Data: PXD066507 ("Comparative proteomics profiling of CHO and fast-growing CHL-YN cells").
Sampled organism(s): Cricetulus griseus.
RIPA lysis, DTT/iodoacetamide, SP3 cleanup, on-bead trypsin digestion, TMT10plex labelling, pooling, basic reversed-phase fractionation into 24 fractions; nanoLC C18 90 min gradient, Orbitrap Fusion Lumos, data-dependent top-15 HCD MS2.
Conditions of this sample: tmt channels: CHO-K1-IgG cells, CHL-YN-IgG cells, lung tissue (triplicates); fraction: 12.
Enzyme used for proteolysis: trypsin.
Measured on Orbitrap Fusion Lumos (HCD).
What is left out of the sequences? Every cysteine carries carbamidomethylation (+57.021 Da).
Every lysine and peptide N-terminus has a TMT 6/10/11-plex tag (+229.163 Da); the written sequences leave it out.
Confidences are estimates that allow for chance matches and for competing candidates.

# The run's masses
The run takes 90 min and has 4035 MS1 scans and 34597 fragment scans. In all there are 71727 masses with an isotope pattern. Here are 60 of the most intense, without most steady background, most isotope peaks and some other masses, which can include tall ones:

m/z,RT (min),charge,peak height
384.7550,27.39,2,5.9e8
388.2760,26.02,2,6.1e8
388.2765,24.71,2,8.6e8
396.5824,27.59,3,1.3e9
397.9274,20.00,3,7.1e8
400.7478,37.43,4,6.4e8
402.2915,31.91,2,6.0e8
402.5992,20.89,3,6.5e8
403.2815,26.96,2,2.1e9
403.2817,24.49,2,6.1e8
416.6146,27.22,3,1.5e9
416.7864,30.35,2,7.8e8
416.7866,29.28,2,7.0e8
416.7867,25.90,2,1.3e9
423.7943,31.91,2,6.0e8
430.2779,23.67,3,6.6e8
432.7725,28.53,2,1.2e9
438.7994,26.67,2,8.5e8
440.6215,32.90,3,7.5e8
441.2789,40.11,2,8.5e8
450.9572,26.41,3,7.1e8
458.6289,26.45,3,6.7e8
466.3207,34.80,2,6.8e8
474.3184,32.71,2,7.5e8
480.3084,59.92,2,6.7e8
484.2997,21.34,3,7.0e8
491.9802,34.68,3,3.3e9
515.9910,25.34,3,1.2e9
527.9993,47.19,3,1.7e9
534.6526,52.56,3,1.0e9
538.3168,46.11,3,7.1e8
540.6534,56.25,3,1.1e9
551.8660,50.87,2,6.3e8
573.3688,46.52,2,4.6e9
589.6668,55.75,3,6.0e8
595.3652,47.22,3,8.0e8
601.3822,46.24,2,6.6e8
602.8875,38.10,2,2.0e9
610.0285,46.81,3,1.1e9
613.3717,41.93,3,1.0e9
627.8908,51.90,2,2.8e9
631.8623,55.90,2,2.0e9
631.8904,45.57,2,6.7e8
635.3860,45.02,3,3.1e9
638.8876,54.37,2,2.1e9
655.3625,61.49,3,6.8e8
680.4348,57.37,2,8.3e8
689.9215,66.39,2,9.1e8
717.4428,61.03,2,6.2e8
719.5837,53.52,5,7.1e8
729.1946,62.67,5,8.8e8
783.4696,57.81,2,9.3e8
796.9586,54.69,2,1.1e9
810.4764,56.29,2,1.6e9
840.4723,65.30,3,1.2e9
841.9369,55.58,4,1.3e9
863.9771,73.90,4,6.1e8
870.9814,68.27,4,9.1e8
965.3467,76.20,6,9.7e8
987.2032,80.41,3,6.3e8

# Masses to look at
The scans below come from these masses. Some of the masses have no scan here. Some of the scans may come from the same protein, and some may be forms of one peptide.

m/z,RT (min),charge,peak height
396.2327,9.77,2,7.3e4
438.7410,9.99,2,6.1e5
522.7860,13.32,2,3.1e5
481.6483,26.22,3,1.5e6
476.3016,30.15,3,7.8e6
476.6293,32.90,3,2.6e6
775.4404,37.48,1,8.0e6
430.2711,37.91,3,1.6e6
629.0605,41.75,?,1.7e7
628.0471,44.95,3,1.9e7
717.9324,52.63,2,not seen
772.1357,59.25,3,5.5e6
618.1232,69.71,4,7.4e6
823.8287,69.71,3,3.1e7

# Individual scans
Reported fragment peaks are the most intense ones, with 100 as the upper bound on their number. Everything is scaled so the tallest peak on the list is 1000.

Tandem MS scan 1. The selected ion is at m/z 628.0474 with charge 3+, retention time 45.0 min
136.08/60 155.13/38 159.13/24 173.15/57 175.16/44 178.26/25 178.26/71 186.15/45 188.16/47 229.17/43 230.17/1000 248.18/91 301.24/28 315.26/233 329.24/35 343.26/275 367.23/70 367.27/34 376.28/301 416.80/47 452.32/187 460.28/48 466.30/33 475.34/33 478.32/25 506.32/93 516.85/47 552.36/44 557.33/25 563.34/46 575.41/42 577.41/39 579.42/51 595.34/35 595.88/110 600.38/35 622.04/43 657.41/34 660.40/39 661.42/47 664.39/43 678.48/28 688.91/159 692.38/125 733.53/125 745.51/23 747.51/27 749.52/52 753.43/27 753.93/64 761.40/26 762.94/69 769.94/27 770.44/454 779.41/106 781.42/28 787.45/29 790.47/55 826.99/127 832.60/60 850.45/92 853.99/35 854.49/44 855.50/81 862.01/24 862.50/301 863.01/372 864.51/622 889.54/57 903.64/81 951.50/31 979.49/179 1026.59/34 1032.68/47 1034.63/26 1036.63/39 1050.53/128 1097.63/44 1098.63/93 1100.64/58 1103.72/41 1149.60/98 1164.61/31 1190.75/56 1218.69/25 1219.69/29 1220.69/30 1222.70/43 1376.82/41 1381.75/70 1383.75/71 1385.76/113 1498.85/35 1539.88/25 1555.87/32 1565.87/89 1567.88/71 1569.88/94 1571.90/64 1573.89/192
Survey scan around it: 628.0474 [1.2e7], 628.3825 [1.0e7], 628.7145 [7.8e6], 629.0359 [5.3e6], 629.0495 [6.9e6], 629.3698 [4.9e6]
Leading candidate: IYGESAEAVKK
Match confidence: 99%
Lower-ranked matches: none found
From: RNA-binding protein FXR1 (FXR1, O70523)
Peak assignments: 376.28 y1; 733.53 y2; 367.27 y2++; 832.60 y3; 416.80 y3++; 903.64 y4; 452.32 y4++; 1032.68 y5; 516.85 y5++; 1103.72 y6; 552.36 y6++; 1190.75 y7; 595.88 y7++; 660.40 y8++; 1376.82 y9; 688.91 y9++; 1539.88 y10; 770.44 y10++; 343.26 b1; 506.32 b2; 563.34 b3; 692.38 b4; 779.41 b5; 850.45 b6; 979.49 b7; 1050.53 b8; 1149.60 b9; 753.93 b10++; 761.40 b5-H2O; 315.26 a1; 478.32 a2; 664.39 a4; 951.50 a7; 622.04 precursor-H2O+++; 657.41 internal-EAVK; 136.08 imm Y; 230.17 tag ion

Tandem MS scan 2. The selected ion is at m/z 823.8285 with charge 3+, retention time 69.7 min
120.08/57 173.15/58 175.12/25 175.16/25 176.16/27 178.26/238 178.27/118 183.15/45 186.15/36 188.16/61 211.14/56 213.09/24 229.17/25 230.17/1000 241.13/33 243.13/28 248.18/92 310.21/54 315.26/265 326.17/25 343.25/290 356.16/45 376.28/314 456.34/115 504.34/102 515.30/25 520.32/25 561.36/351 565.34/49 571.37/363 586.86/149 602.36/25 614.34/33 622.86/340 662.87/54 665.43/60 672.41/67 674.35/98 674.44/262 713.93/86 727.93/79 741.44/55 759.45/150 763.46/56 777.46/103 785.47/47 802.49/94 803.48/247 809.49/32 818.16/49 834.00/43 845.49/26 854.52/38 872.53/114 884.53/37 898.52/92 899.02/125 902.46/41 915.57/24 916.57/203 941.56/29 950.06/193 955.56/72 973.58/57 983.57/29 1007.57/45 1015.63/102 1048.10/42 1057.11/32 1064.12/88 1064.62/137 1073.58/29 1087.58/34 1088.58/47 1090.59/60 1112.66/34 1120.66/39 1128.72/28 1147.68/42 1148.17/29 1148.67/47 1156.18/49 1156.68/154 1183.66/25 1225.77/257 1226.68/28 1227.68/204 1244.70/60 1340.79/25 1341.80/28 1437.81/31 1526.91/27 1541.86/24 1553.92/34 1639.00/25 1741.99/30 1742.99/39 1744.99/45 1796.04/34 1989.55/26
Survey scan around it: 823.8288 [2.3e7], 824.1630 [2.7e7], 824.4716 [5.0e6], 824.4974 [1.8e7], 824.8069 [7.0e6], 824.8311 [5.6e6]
Leading candidate: IIDTSLTRDPLVIELGQK
Match confidence: 99%
Lower-ranked matches: none found
From: peptidylprolyl isomerase (Fkbp11, A0A9J7FAH4)
Peak assignments: 376.28 y1; 504.34 y2; 561.36 y3; 674.44 y4; 803.48 y5; 916.57 y6; 1015.63 y7; 1128.72 y8; 1225.77 y9; 1340.79 y10; 950.06 y15++; 1007.57 y16++; 1064.12 y17++; 343.25 b1; 456.34 b2; 571.37 b3; 672.41 b4; 759.45 b5; 872.53 b6; 973.58 b7; 565.34 b8++; 1244.70 b9; 622.86 b9++; 727.93 b11++; 1553.92 b12; 777.46 b12++; 834.00 b13++; 1796.04 b14; 898.52 b14++; 983.57 b16++; 785.47 y5-H2O; 741.44 b5-H2O; 854.52 b6-H2O; 955.56 b7-H2O; 1112.66 b8-NH3; 1227.68 b9-NH3; 614.34 b9-NH3++; 662.87 b10-NH3++; 1437.81 b11-NH3; 315.26 a1; 818.16 precursor-NH3+++; 183.15 internal-PL-CO; 211.14 internal-PL; 213.09 internal-DP; 243.13 internal-IE; 310.21 internal-PLV; 326.17 internal-DPL; 230.17 tag ion; 899.02 b14++ isotope; 1064.62 y17++ isotope; 1341.80 y10 isotope

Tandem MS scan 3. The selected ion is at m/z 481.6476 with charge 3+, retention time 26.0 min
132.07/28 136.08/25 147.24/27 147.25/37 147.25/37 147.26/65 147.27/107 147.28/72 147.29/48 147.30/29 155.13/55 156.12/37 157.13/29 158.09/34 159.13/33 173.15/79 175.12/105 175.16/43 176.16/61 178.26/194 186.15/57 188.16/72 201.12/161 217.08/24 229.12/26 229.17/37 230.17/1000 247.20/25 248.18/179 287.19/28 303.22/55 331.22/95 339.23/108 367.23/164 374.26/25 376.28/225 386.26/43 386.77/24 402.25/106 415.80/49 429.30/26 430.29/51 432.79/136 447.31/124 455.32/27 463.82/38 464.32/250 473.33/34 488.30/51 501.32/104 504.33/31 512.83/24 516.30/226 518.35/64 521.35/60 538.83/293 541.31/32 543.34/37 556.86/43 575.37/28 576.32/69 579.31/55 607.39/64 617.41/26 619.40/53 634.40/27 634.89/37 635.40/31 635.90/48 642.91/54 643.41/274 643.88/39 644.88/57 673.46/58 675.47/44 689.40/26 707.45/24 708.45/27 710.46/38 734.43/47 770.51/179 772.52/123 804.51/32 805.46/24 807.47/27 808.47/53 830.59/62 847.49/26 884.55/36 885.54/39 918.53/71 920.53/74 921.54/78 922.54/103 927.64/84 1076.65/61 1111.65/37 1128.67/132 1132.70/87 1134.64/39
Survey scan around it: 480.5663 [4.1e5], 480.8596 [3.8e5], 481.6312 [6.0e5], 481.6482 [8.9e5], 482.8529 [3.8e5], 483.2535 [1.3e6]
Leading candidate: TANPPKK
Match confidence: 99%
Lower-ranked matches: none found
From: Serine/threonine-protein phosphatase (Ppp1cb, A0A8C2LGL9)
Peak assignments: 376.28 y1; 830.59 y3; 415.80 y3++; 927.64 y4; 464.32 y4++; 521.35 y5++; 556.86 y6++; 331.22 b1; 402.25 b2; 516.30 b3; 512.83 y5-NH3++; 303.22 a1; 374.26 a2; 488.30 a3; 230.17 tag ion

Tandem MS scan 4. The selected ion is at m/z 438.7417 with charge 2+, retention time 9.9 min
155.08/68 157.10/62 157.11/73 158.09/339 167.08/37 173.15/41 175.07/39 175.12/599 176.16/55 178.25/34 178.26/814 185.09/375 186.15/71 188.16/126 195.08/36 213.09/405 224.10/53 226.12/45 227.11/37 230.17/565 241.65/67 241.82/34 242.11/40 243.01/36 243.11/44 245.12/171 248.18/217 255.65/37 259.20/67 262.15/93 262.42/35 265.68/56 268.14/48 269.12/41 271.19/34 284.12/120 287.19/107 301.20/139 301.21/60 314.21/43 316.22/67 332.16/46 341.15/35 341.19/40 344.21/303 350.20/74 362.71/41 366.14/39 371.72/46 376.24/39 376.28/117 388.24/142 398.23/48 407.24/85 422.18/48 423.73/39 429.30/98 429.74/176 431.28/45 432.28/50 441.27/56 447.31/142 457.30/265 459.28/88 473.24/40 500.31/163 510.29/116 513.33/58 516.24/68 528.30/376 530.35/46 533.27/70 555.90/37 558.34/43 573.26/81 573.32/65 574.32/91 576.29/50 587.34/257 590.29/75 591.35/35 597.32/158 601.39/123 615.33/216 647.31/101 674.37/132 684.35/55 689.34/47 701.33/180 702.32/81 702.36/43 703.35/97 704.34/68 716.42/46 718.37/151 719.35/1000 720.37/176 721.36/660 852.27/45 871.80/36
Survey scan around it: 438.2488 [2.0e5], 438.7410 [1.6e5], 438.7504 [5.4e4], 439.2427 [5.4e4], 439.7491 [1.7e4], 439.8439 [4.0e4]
Leading candidate: GGPSSSR
Match confidence: 99%
Lower-ranked matches: none found
From: Ras-interacting protein 1 (Rasip1, A0A9J7G4S1)
Peak assignments: 175.12 y1; 262.15 y2; 533.27 y5; 590.29 y6; 287.19 b1; 344.21 b2; 441.27 b3; 528.30 b4; 615.33 b5; 702.36 b6; 157.11 y1-H2O; 158.09 y1-NH3; 245.12 y2-NH3; 332.16 y3-NH3; 516.24 y5-NH3; 573.26 y6-NH3; 510.29 b4-H2O; 597.32 b5-H2O; 684.35 b6-H2O; 259.20 a1; 316.22 a2; 500.31 a4; 587.34 a5; 674.37 a6; 429.74 precursor-H2O++; 224.10 internal-GPS-H2O; 242.11 internal-GPS; 230.17 tag ion

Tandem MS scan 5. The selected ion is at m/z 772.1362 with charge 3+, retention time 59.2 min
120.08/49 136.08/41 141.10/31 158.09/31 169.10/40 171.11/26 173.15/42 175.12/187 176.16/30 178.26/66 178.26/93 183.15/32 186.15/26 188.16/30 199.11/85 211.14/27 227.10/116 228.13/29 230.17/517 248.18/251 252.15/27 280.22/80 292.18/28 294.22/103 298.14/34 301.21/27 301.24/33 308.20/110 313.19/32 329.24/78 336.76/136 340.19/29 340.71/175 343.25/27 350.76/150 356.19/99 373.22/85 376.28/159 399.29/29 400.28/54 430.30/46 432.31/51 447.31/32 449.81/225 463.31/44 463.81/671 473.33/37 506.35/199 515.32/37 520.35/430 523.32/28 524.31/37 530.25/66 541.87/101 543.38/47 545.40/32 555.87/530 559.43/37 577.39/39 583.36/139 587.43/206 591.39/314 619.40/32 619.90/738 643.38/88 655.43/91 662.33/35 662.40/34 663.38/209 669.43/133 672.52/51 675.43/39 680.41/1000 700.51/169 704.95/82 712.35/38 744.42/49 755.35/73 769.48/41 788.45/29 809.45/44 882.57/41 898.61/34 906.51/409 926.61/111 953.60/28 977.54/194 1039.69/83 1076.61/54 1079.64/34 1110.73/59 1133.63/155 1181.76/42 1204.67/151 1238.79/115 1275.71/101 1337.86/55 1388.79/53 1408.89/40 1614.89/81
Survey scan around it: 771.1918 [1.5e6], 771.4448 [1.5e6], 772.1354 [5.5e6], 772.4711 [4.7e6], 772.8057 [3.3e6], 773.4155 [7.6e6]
Leading candidate: KLPELAAGVAPEPPLPTR
Match confidence: 99%
Lower-ranked matches: none found
From: Ras-interacting protein 1 (Rasip1, A0A9J7G4S1)
Peak assignments: 175.12 y1; 373.22 y3; 583.36 y5; 292.18 y5++; 680.41 y6; 340.71 y6++; 809.45 y7; 906.51 y8; 977.54 y9; 1076.61 y10; 1133.63 y11; 1204.67 y12; 1275.71 y13; 1388.79 y14; 1614.89 y16; 587.43 b1; 294.22 b1++; 700.51 b2; 350.76 b2++; 399.29 b3++; 926.61 b4; 463.81 b4++; 1039.69 b5; 520.35 b5++; 1110.73 b6; 555.87 b6++; 1181.76 b7; 591.39 b7++; 1238.79 b8; 619.90 b8++; 1337.86 b9; 669.43 b9++; 1408.89 b10; 704.95 b10++; 158.09 y1-NH3; 356.19 y3-NH3; 662.40 y6-H2O; 663.38 y6-NH3; 559.43 a1; 672.52 a2; 898.61 a4; 141.10 internal-AP-CO; 169.10 internal-AP; 171.11 internal-VA; 183.15 internal-LP-CO; 199.11 internal-PT; 211.14 internal-LP; 227.10 internal-PE; 228.13 internal-AGV; 298.14 internal-APE; 308.20 internal-PPL; 313.19 internal-LAAG; 340.19 internal-LPE; 230.17 tag ion

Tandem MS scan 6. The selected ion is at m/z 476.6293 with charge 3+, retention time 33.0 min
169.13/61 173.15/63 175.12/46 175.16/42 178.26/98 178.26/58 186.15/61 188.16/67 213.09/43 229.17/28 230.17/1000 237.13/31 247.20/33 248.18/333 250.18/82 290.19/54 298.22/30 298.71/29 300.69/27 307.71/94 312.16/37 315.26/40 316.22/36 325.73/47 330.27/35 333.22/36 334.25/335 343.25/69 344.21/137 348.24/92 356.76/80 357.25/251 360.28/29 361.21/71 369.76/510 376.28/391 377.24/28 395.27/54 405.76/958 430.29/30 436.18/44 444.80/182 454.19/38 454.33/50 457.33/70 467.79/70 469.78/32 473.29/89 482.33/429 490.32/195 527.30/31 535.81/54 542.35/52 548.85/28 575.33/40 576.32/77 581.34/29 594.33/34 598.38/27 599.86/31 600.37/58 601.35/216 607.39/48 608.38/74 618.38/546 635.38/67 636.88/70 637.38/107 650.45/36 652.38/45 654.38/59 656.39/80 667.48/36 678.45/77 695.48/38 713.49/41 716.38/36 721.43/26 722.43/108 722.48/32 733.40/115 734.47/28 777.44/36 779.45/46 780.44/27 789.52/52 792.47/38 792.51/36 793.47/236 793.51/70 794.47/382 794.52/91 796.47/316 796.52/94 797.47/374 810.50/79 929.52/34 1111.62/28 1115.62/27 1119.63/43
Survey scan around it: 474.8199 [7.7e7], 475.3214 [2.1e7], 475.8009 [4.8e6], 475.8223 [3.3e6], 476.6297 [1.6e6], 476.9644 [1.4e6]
Leading candidate: LRPVN[Deamidated]QNK
Match confidence: 99%
Lower-ranked matches: none found
From: RNA-binding protein FXR1 (FXR1, O70523)
Peak assignments: 376.28 y1; 490.32 y2; 618.38 y3; 733.40 y4; 929.52 y6; 343.25 b1; 250.18 b2++; 298.71 b3++; 695.48 b4; 348.24 b4++; 810.50 b5; 405.76 b5++; 469.78 b6++; 473.29 y2-NH3; 600.37 y3-H2O; 601.35 y3-NH3; 716.38 y4-NH3; 482.33 b2-NH3; 290.19 b3-NH3++; 678.45 b4-NH3; 315.26 a1; 667.48 a4; 312.16 internal-PVN[Deamidated]; 230.17 tag ion

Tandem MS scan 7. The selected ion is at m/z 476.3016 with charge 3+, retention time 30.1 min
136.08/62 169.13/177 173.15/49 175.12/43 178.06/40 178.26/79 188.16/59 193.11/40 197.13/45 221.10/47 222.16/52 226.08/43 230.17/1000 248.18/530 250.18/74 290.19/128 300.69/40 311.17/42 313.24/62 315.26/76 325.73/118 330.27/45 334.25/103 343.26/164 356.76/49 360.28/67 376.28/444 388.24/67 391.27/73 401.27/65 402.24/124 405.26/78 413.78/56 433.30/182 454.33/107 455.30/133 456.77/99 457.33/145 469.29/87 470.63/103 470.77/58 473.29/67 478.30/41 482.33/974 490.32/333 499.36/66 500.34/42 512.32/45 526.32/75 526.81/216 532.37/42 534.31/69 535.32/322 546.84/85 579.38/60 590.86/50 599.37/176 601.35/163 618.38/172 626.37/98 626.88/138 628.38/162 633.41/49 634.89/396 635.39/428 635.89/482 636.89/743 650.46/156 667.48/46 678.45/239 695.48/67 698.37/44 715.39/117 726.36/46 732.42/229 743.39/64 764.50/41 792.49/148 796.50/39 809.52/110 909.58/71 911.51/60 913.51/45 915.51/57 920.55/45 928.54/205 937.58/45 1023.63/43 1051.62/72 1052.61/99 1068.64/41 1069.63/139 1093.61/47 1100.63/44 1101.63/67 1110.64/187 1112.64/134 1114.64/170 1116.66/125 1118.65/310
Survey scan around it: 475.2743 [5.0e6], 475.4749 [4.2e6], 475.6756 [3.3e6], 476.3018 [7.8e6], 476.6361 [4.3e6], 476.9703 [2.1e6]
Against scan 6, this peptide measures about 0.98 Da lighter. The peaks in common include scan 6's b1, b2++, b4, y1, y2 and y3. Moved by the same mass, divided by the ion's charge: that scan's b5 to 809.52, b5++ to 405.26, b6++ to 469.29, y4 to 732.42, y6 to 928.54.
Leading candidate: LRPVNQNK
Match confidence: 99%
Lower-ranked matches: none found
From: RNA-binding protein FXR1 (FXR1, O70523)
Peak assignments: 376.28 y1; 490.32 y2; 618.38 y3; 732.42 y4; 928.54 y6; 343.26 b1; 499.36 b2; 250.18 b2++; 695.48 b4; 809.52 b5; 405.26 b5++; 937.58 b6; 469.29 b6++; 1051.62 b7; 526.32 b7++; 473.29 y2-NH3; 601.35 y3-NH3; 715.39 y4-NH3; 911.51 y6-NH3; 534.31 y7-NH3++; 482.33 b2-NH3; 579.38 b3-NH3; 290.19 b3-NH3++; 678.45 b4-NH3; 792.49 b5-NH3; 920.55 b6-NH3; 315.26 a1; 667.48 a4; 909.58 a6; 1023.63 a7; 470.63 precursor-NH3+++; 311.17 internal-PVN; 230.17 tag ion

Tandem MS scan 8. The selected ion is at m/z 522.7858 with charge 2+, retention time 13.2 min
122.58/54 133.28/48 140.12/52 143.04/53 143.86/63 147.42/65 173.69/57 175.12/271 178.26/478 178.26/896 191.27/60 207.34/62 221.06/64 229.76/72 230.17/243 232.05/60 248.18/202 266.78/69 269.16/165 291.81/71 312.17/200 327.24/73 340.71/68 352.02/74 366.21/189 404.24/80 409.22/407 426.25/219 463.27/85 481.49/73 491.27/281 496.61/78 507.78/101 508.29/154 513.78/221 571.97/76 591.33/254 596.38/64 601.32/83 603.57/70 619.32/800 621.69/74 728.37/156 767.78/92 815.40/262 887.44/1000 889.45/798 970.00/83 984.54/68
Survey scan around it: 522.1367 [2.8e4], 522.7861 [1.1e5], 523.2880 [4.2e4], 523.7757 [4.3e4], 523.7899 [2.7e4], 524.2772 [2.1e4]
Leading candidate: SSSQPPGR
Match confidence: 75%
Lower-ranked matches: other 25%
From: Kinase (Itpkb, A0A8C2QPX9), if the peptide is right
Peak assignments: 175.12 y1; 426.25 y4; 728.37 y7; 404.24 b2; 491.27 b3; 619.32 b4; 312.17 y3-NH3; 409.22 y4-NH3; 601.32 b4-H2O; 463.27 a3; 591.33 a4; 513.78 precursor-H2O++; 230.17 tag ion

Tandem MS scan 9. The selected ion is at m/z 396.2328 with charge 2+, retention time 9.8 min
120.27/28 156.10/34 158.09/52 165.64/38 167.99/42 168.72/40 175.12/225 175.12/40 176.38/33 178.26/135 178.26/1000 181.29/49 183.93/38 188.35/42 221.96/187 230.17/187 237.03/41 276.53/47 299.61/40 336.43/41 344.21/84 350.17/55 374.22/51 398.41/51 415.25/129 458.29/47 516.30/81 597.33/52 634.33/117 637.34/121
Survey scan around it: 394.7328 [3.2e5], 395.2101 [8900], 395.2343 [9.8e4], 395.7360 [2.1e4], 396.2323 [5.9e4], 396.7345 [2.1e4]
Leading candidate: no confident match

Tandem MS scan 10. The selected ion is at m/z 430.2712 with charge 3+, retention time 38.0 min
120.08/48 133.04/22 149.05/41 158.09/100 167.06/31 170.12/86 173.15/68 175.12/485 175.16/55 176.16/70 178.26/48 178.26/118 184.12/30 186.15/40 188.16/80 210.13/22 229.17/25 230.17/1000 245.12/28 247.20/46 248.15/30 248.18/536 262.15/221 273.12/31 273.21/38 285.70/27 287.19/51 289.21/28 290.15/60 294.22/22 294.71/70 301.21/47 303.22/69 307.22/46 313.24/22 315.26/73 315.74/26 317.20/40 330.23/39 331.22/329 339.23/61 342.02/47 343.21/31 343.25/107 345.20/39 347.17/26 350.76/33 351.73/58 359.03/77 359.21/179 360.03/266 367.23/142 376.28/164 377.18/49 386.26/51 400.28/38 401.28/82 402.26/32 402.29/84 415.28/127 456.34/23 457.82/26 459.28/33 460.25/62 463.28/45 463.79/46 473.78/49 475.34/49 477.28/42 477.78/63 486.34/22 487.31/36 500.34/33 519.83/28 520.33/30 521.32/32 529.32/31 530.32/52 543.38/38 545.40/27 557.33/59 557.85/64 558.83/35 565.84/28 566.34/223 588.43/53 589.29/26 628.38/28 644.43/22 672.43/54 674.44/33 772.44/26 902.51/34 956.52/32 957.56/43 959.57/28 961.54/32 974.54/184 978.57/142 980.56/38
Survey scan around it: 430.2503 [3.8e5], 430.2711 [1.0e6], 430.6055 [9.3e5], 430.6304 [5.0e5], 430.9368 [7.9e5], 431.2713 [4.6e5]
Leading candidate: IKEIGDR
Match confidence: 99%
Lower-ranked matches: none found
From: Ras-interacting protein 1 (Rasip1, A0A9J7G4S1)
Peak assignments: 175.12 y1; 290.15 y2; 347.17 y3; 460.25 y4; 589.29 y5; 473.78 y6++; 343.25 b1; 350.76 b2++; 415.28 b3++; 500.34 b5++; 557.85 b6++; 158.09 y1-NH3; 273.12 y2-NH3; 315.26 a1; 230.17 tag ion

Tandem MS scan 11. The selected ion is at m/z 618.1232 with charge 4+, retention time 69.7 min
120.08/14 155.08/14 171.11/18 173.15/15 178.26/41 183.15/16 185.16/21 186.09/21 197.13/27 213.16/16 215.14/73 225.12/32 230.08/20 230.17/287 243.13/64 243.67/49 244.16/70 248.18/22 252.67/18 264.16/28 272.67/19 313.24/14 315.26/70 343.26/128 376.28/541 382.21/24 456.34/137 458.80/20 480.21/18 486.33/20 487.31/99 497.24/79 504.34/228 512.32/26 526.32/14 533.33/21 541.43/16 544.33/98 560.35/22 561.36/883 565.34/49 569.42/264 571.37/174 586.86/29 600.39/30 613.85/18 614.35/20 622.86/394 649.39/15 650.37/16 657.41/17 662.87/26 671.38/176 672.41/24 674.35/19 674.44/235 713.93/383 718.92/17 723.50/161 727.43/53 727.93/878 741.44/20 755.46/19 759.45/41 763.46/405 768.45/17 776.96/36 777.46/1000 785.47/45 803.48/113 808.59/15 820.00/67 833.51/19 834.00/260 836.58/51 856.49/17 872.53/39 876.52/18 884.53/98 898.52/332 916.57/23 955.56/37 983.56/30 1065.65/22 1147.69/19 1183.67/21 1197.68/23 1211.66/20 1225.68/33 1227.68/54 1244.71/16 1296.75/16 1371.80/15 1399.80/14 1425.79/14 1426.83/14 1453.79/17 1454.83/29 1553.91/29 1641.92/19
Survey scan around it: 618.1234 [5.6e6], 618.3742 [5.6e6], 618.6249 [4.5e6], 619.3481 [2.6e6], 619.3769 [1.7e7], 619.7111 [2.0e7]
The same neutral mass as scan 2, in a different charge state and at about the same time. The peaks in common include that scan's b13++, b14++, y1, y2, y3, y4, y5 and y6.
Leading candidate: IIDTSLTRDPLVIELGQK
Match confidence: 99%
Lower-ranked matches: none found
From: peptidylprolyl isomerase (Fkbp11, A0A9J7FAH4)
Peak assignments: 376.28 y1; 504.34 y2; 252.67 y2++; 561.36 y3; 674.44 y4; 803.48 y5; 916.57 y6; 343.26 b1; 456.34 b2; 571.37 b3; 672.41 b4; 759.45 b5; 872.53 b6; 565.34 b8++; 1244.71 b9; 622.86 b9++; 671.38 b10++; 1454.83 b11; 727.93 b11++; 1553.91 b12; 777.46 b12++; 834.00 b13++; 898.52 b14++; 486.33 y2-H2O; 487.31 y2-NH3; 244.16 y2-NH3++; 544.33 y3-NH3; 272.67 y3-NH3++; 657.41 y4-NH3; 785.47 y5-H2O; 741.44 b5-H2O; 955.56 b7-H2O; 1227.68 b9-NH3; 613.85 b9-H2O++; 614.35 b9-NH3++; 662.87 b10-NH3++; 718.92 b11-H2O++; 768.45 b12-H2O++; 315.26 a1; 171.11 internal-LG; 185.16 internal-LV-CO; 186.09 internal-GQ; 197.13 internal-LT-H2O; 213.16 internal-LV; 215.14 internal-LT; 225.12 internal-IE-H2O; 243.13 internal-IE; 230.17 tag ion

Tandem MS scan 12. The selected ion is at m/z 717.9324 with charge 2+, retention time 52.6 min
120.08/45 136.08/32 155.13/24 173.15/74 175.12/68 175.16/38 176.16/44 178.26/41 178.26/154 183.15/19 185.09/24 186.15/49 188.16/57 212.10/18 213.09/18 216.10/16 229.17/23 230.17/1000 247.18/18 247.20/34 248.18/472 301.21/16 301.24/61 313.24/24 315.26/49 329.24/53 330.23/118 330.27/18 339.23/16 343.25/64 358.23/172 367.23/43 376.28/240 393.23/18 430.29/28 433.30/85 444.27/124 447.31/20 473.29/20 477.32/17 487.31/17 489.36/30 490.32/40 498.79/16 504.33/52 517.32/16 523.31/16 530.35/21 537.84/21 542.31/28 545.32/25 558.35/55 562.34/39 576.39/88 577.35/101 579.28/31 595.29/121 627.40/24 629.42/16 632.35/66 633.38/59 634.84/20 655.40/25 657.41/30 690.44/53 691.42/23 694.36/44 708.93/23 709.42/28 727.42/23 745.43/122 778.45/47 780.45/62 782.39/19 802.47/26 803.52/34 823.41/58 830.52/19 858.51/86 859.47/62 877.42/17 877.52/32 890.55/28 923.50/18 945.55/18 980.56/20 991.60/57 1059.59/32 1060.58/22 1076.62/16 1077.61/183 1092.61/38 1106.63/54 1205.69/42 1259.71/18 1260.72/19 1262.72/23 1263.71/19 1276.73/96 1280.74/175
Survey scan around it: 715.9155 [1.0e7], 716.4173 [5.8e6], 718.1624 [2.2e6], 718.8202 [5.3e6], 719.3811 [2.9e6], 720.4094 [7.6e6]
Leading candidate: VDTSLISNK
Match confidence: 99%
Lower-ranked matches: none found
From: Kinesin-like protein KIF20B (Kif20b, G3H3U9)
Peak assignments: 376.28 y1; 490.32 y2; 577.35 y3; 690.44 y4; 803.52 y5; 890.55 y6; 991.60 y7; 1106.63 y8; 329.24 b1; 444.27 b2; 545.32 b3; 632.35 b4; 745.43 b5; 858.51 b6; 945.55 b7; 1059.59 b8; 473.29 y2-NH3; 727.42 b5-H2O; 301.24 a1; 517.32 a3; 830.52 a6; 708.93 precursor-H2O++; 709.42 precursor-NH3++; 230.17 tag ion

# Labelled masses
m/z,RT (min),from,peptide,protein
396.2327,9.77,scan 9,no label,-
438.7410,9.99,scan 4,GGPSSSR,Rasip1
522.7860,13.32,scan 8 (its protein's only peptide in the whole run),SSSQPPGR (uncertain),"Itpkb, if the peptide is right (rests on one peptide)"
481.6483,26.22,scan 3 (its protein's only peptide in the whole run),TANPPKK,Ppp1cb (rests on one peptide)
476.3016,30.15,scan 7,LRPVNQNK,FXR1
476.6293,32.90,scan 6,LRPVN[Deamidated]QNK,FXR1
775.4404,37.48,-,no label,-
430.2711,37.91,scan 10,IKEIGDR,Rasip1
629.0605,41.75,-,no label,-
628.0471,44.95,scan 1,IYGESAEAVKK,FXR1
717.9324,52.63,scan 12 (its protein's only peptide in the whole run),VDTSLISNK,Kif20b (rests on one peptide)
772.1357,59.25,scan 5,KLPELAAGVAPEPPLPTR,Rasip1
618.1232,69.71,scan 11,IIDTSLTRDPLVIELGQK,Fkbp11
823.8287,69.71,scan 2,IIDTSLTRDPLVIELGQK,Fkbp11

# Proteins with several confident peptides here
- Scans 1, 6 and 7: 2 peptides of RNA-binding protein FXR1 (FXR1, O70523). These scans cover residues 112-119 and 264-274 of its 621 residues.
- Scans 4, 5 and 10: 3 peptides of Ras-interacting protein 1 (Rasip1, A0A9J7G4S1). These scans cover residues 118-135, 402-408 and 606-612 of its 959 residues.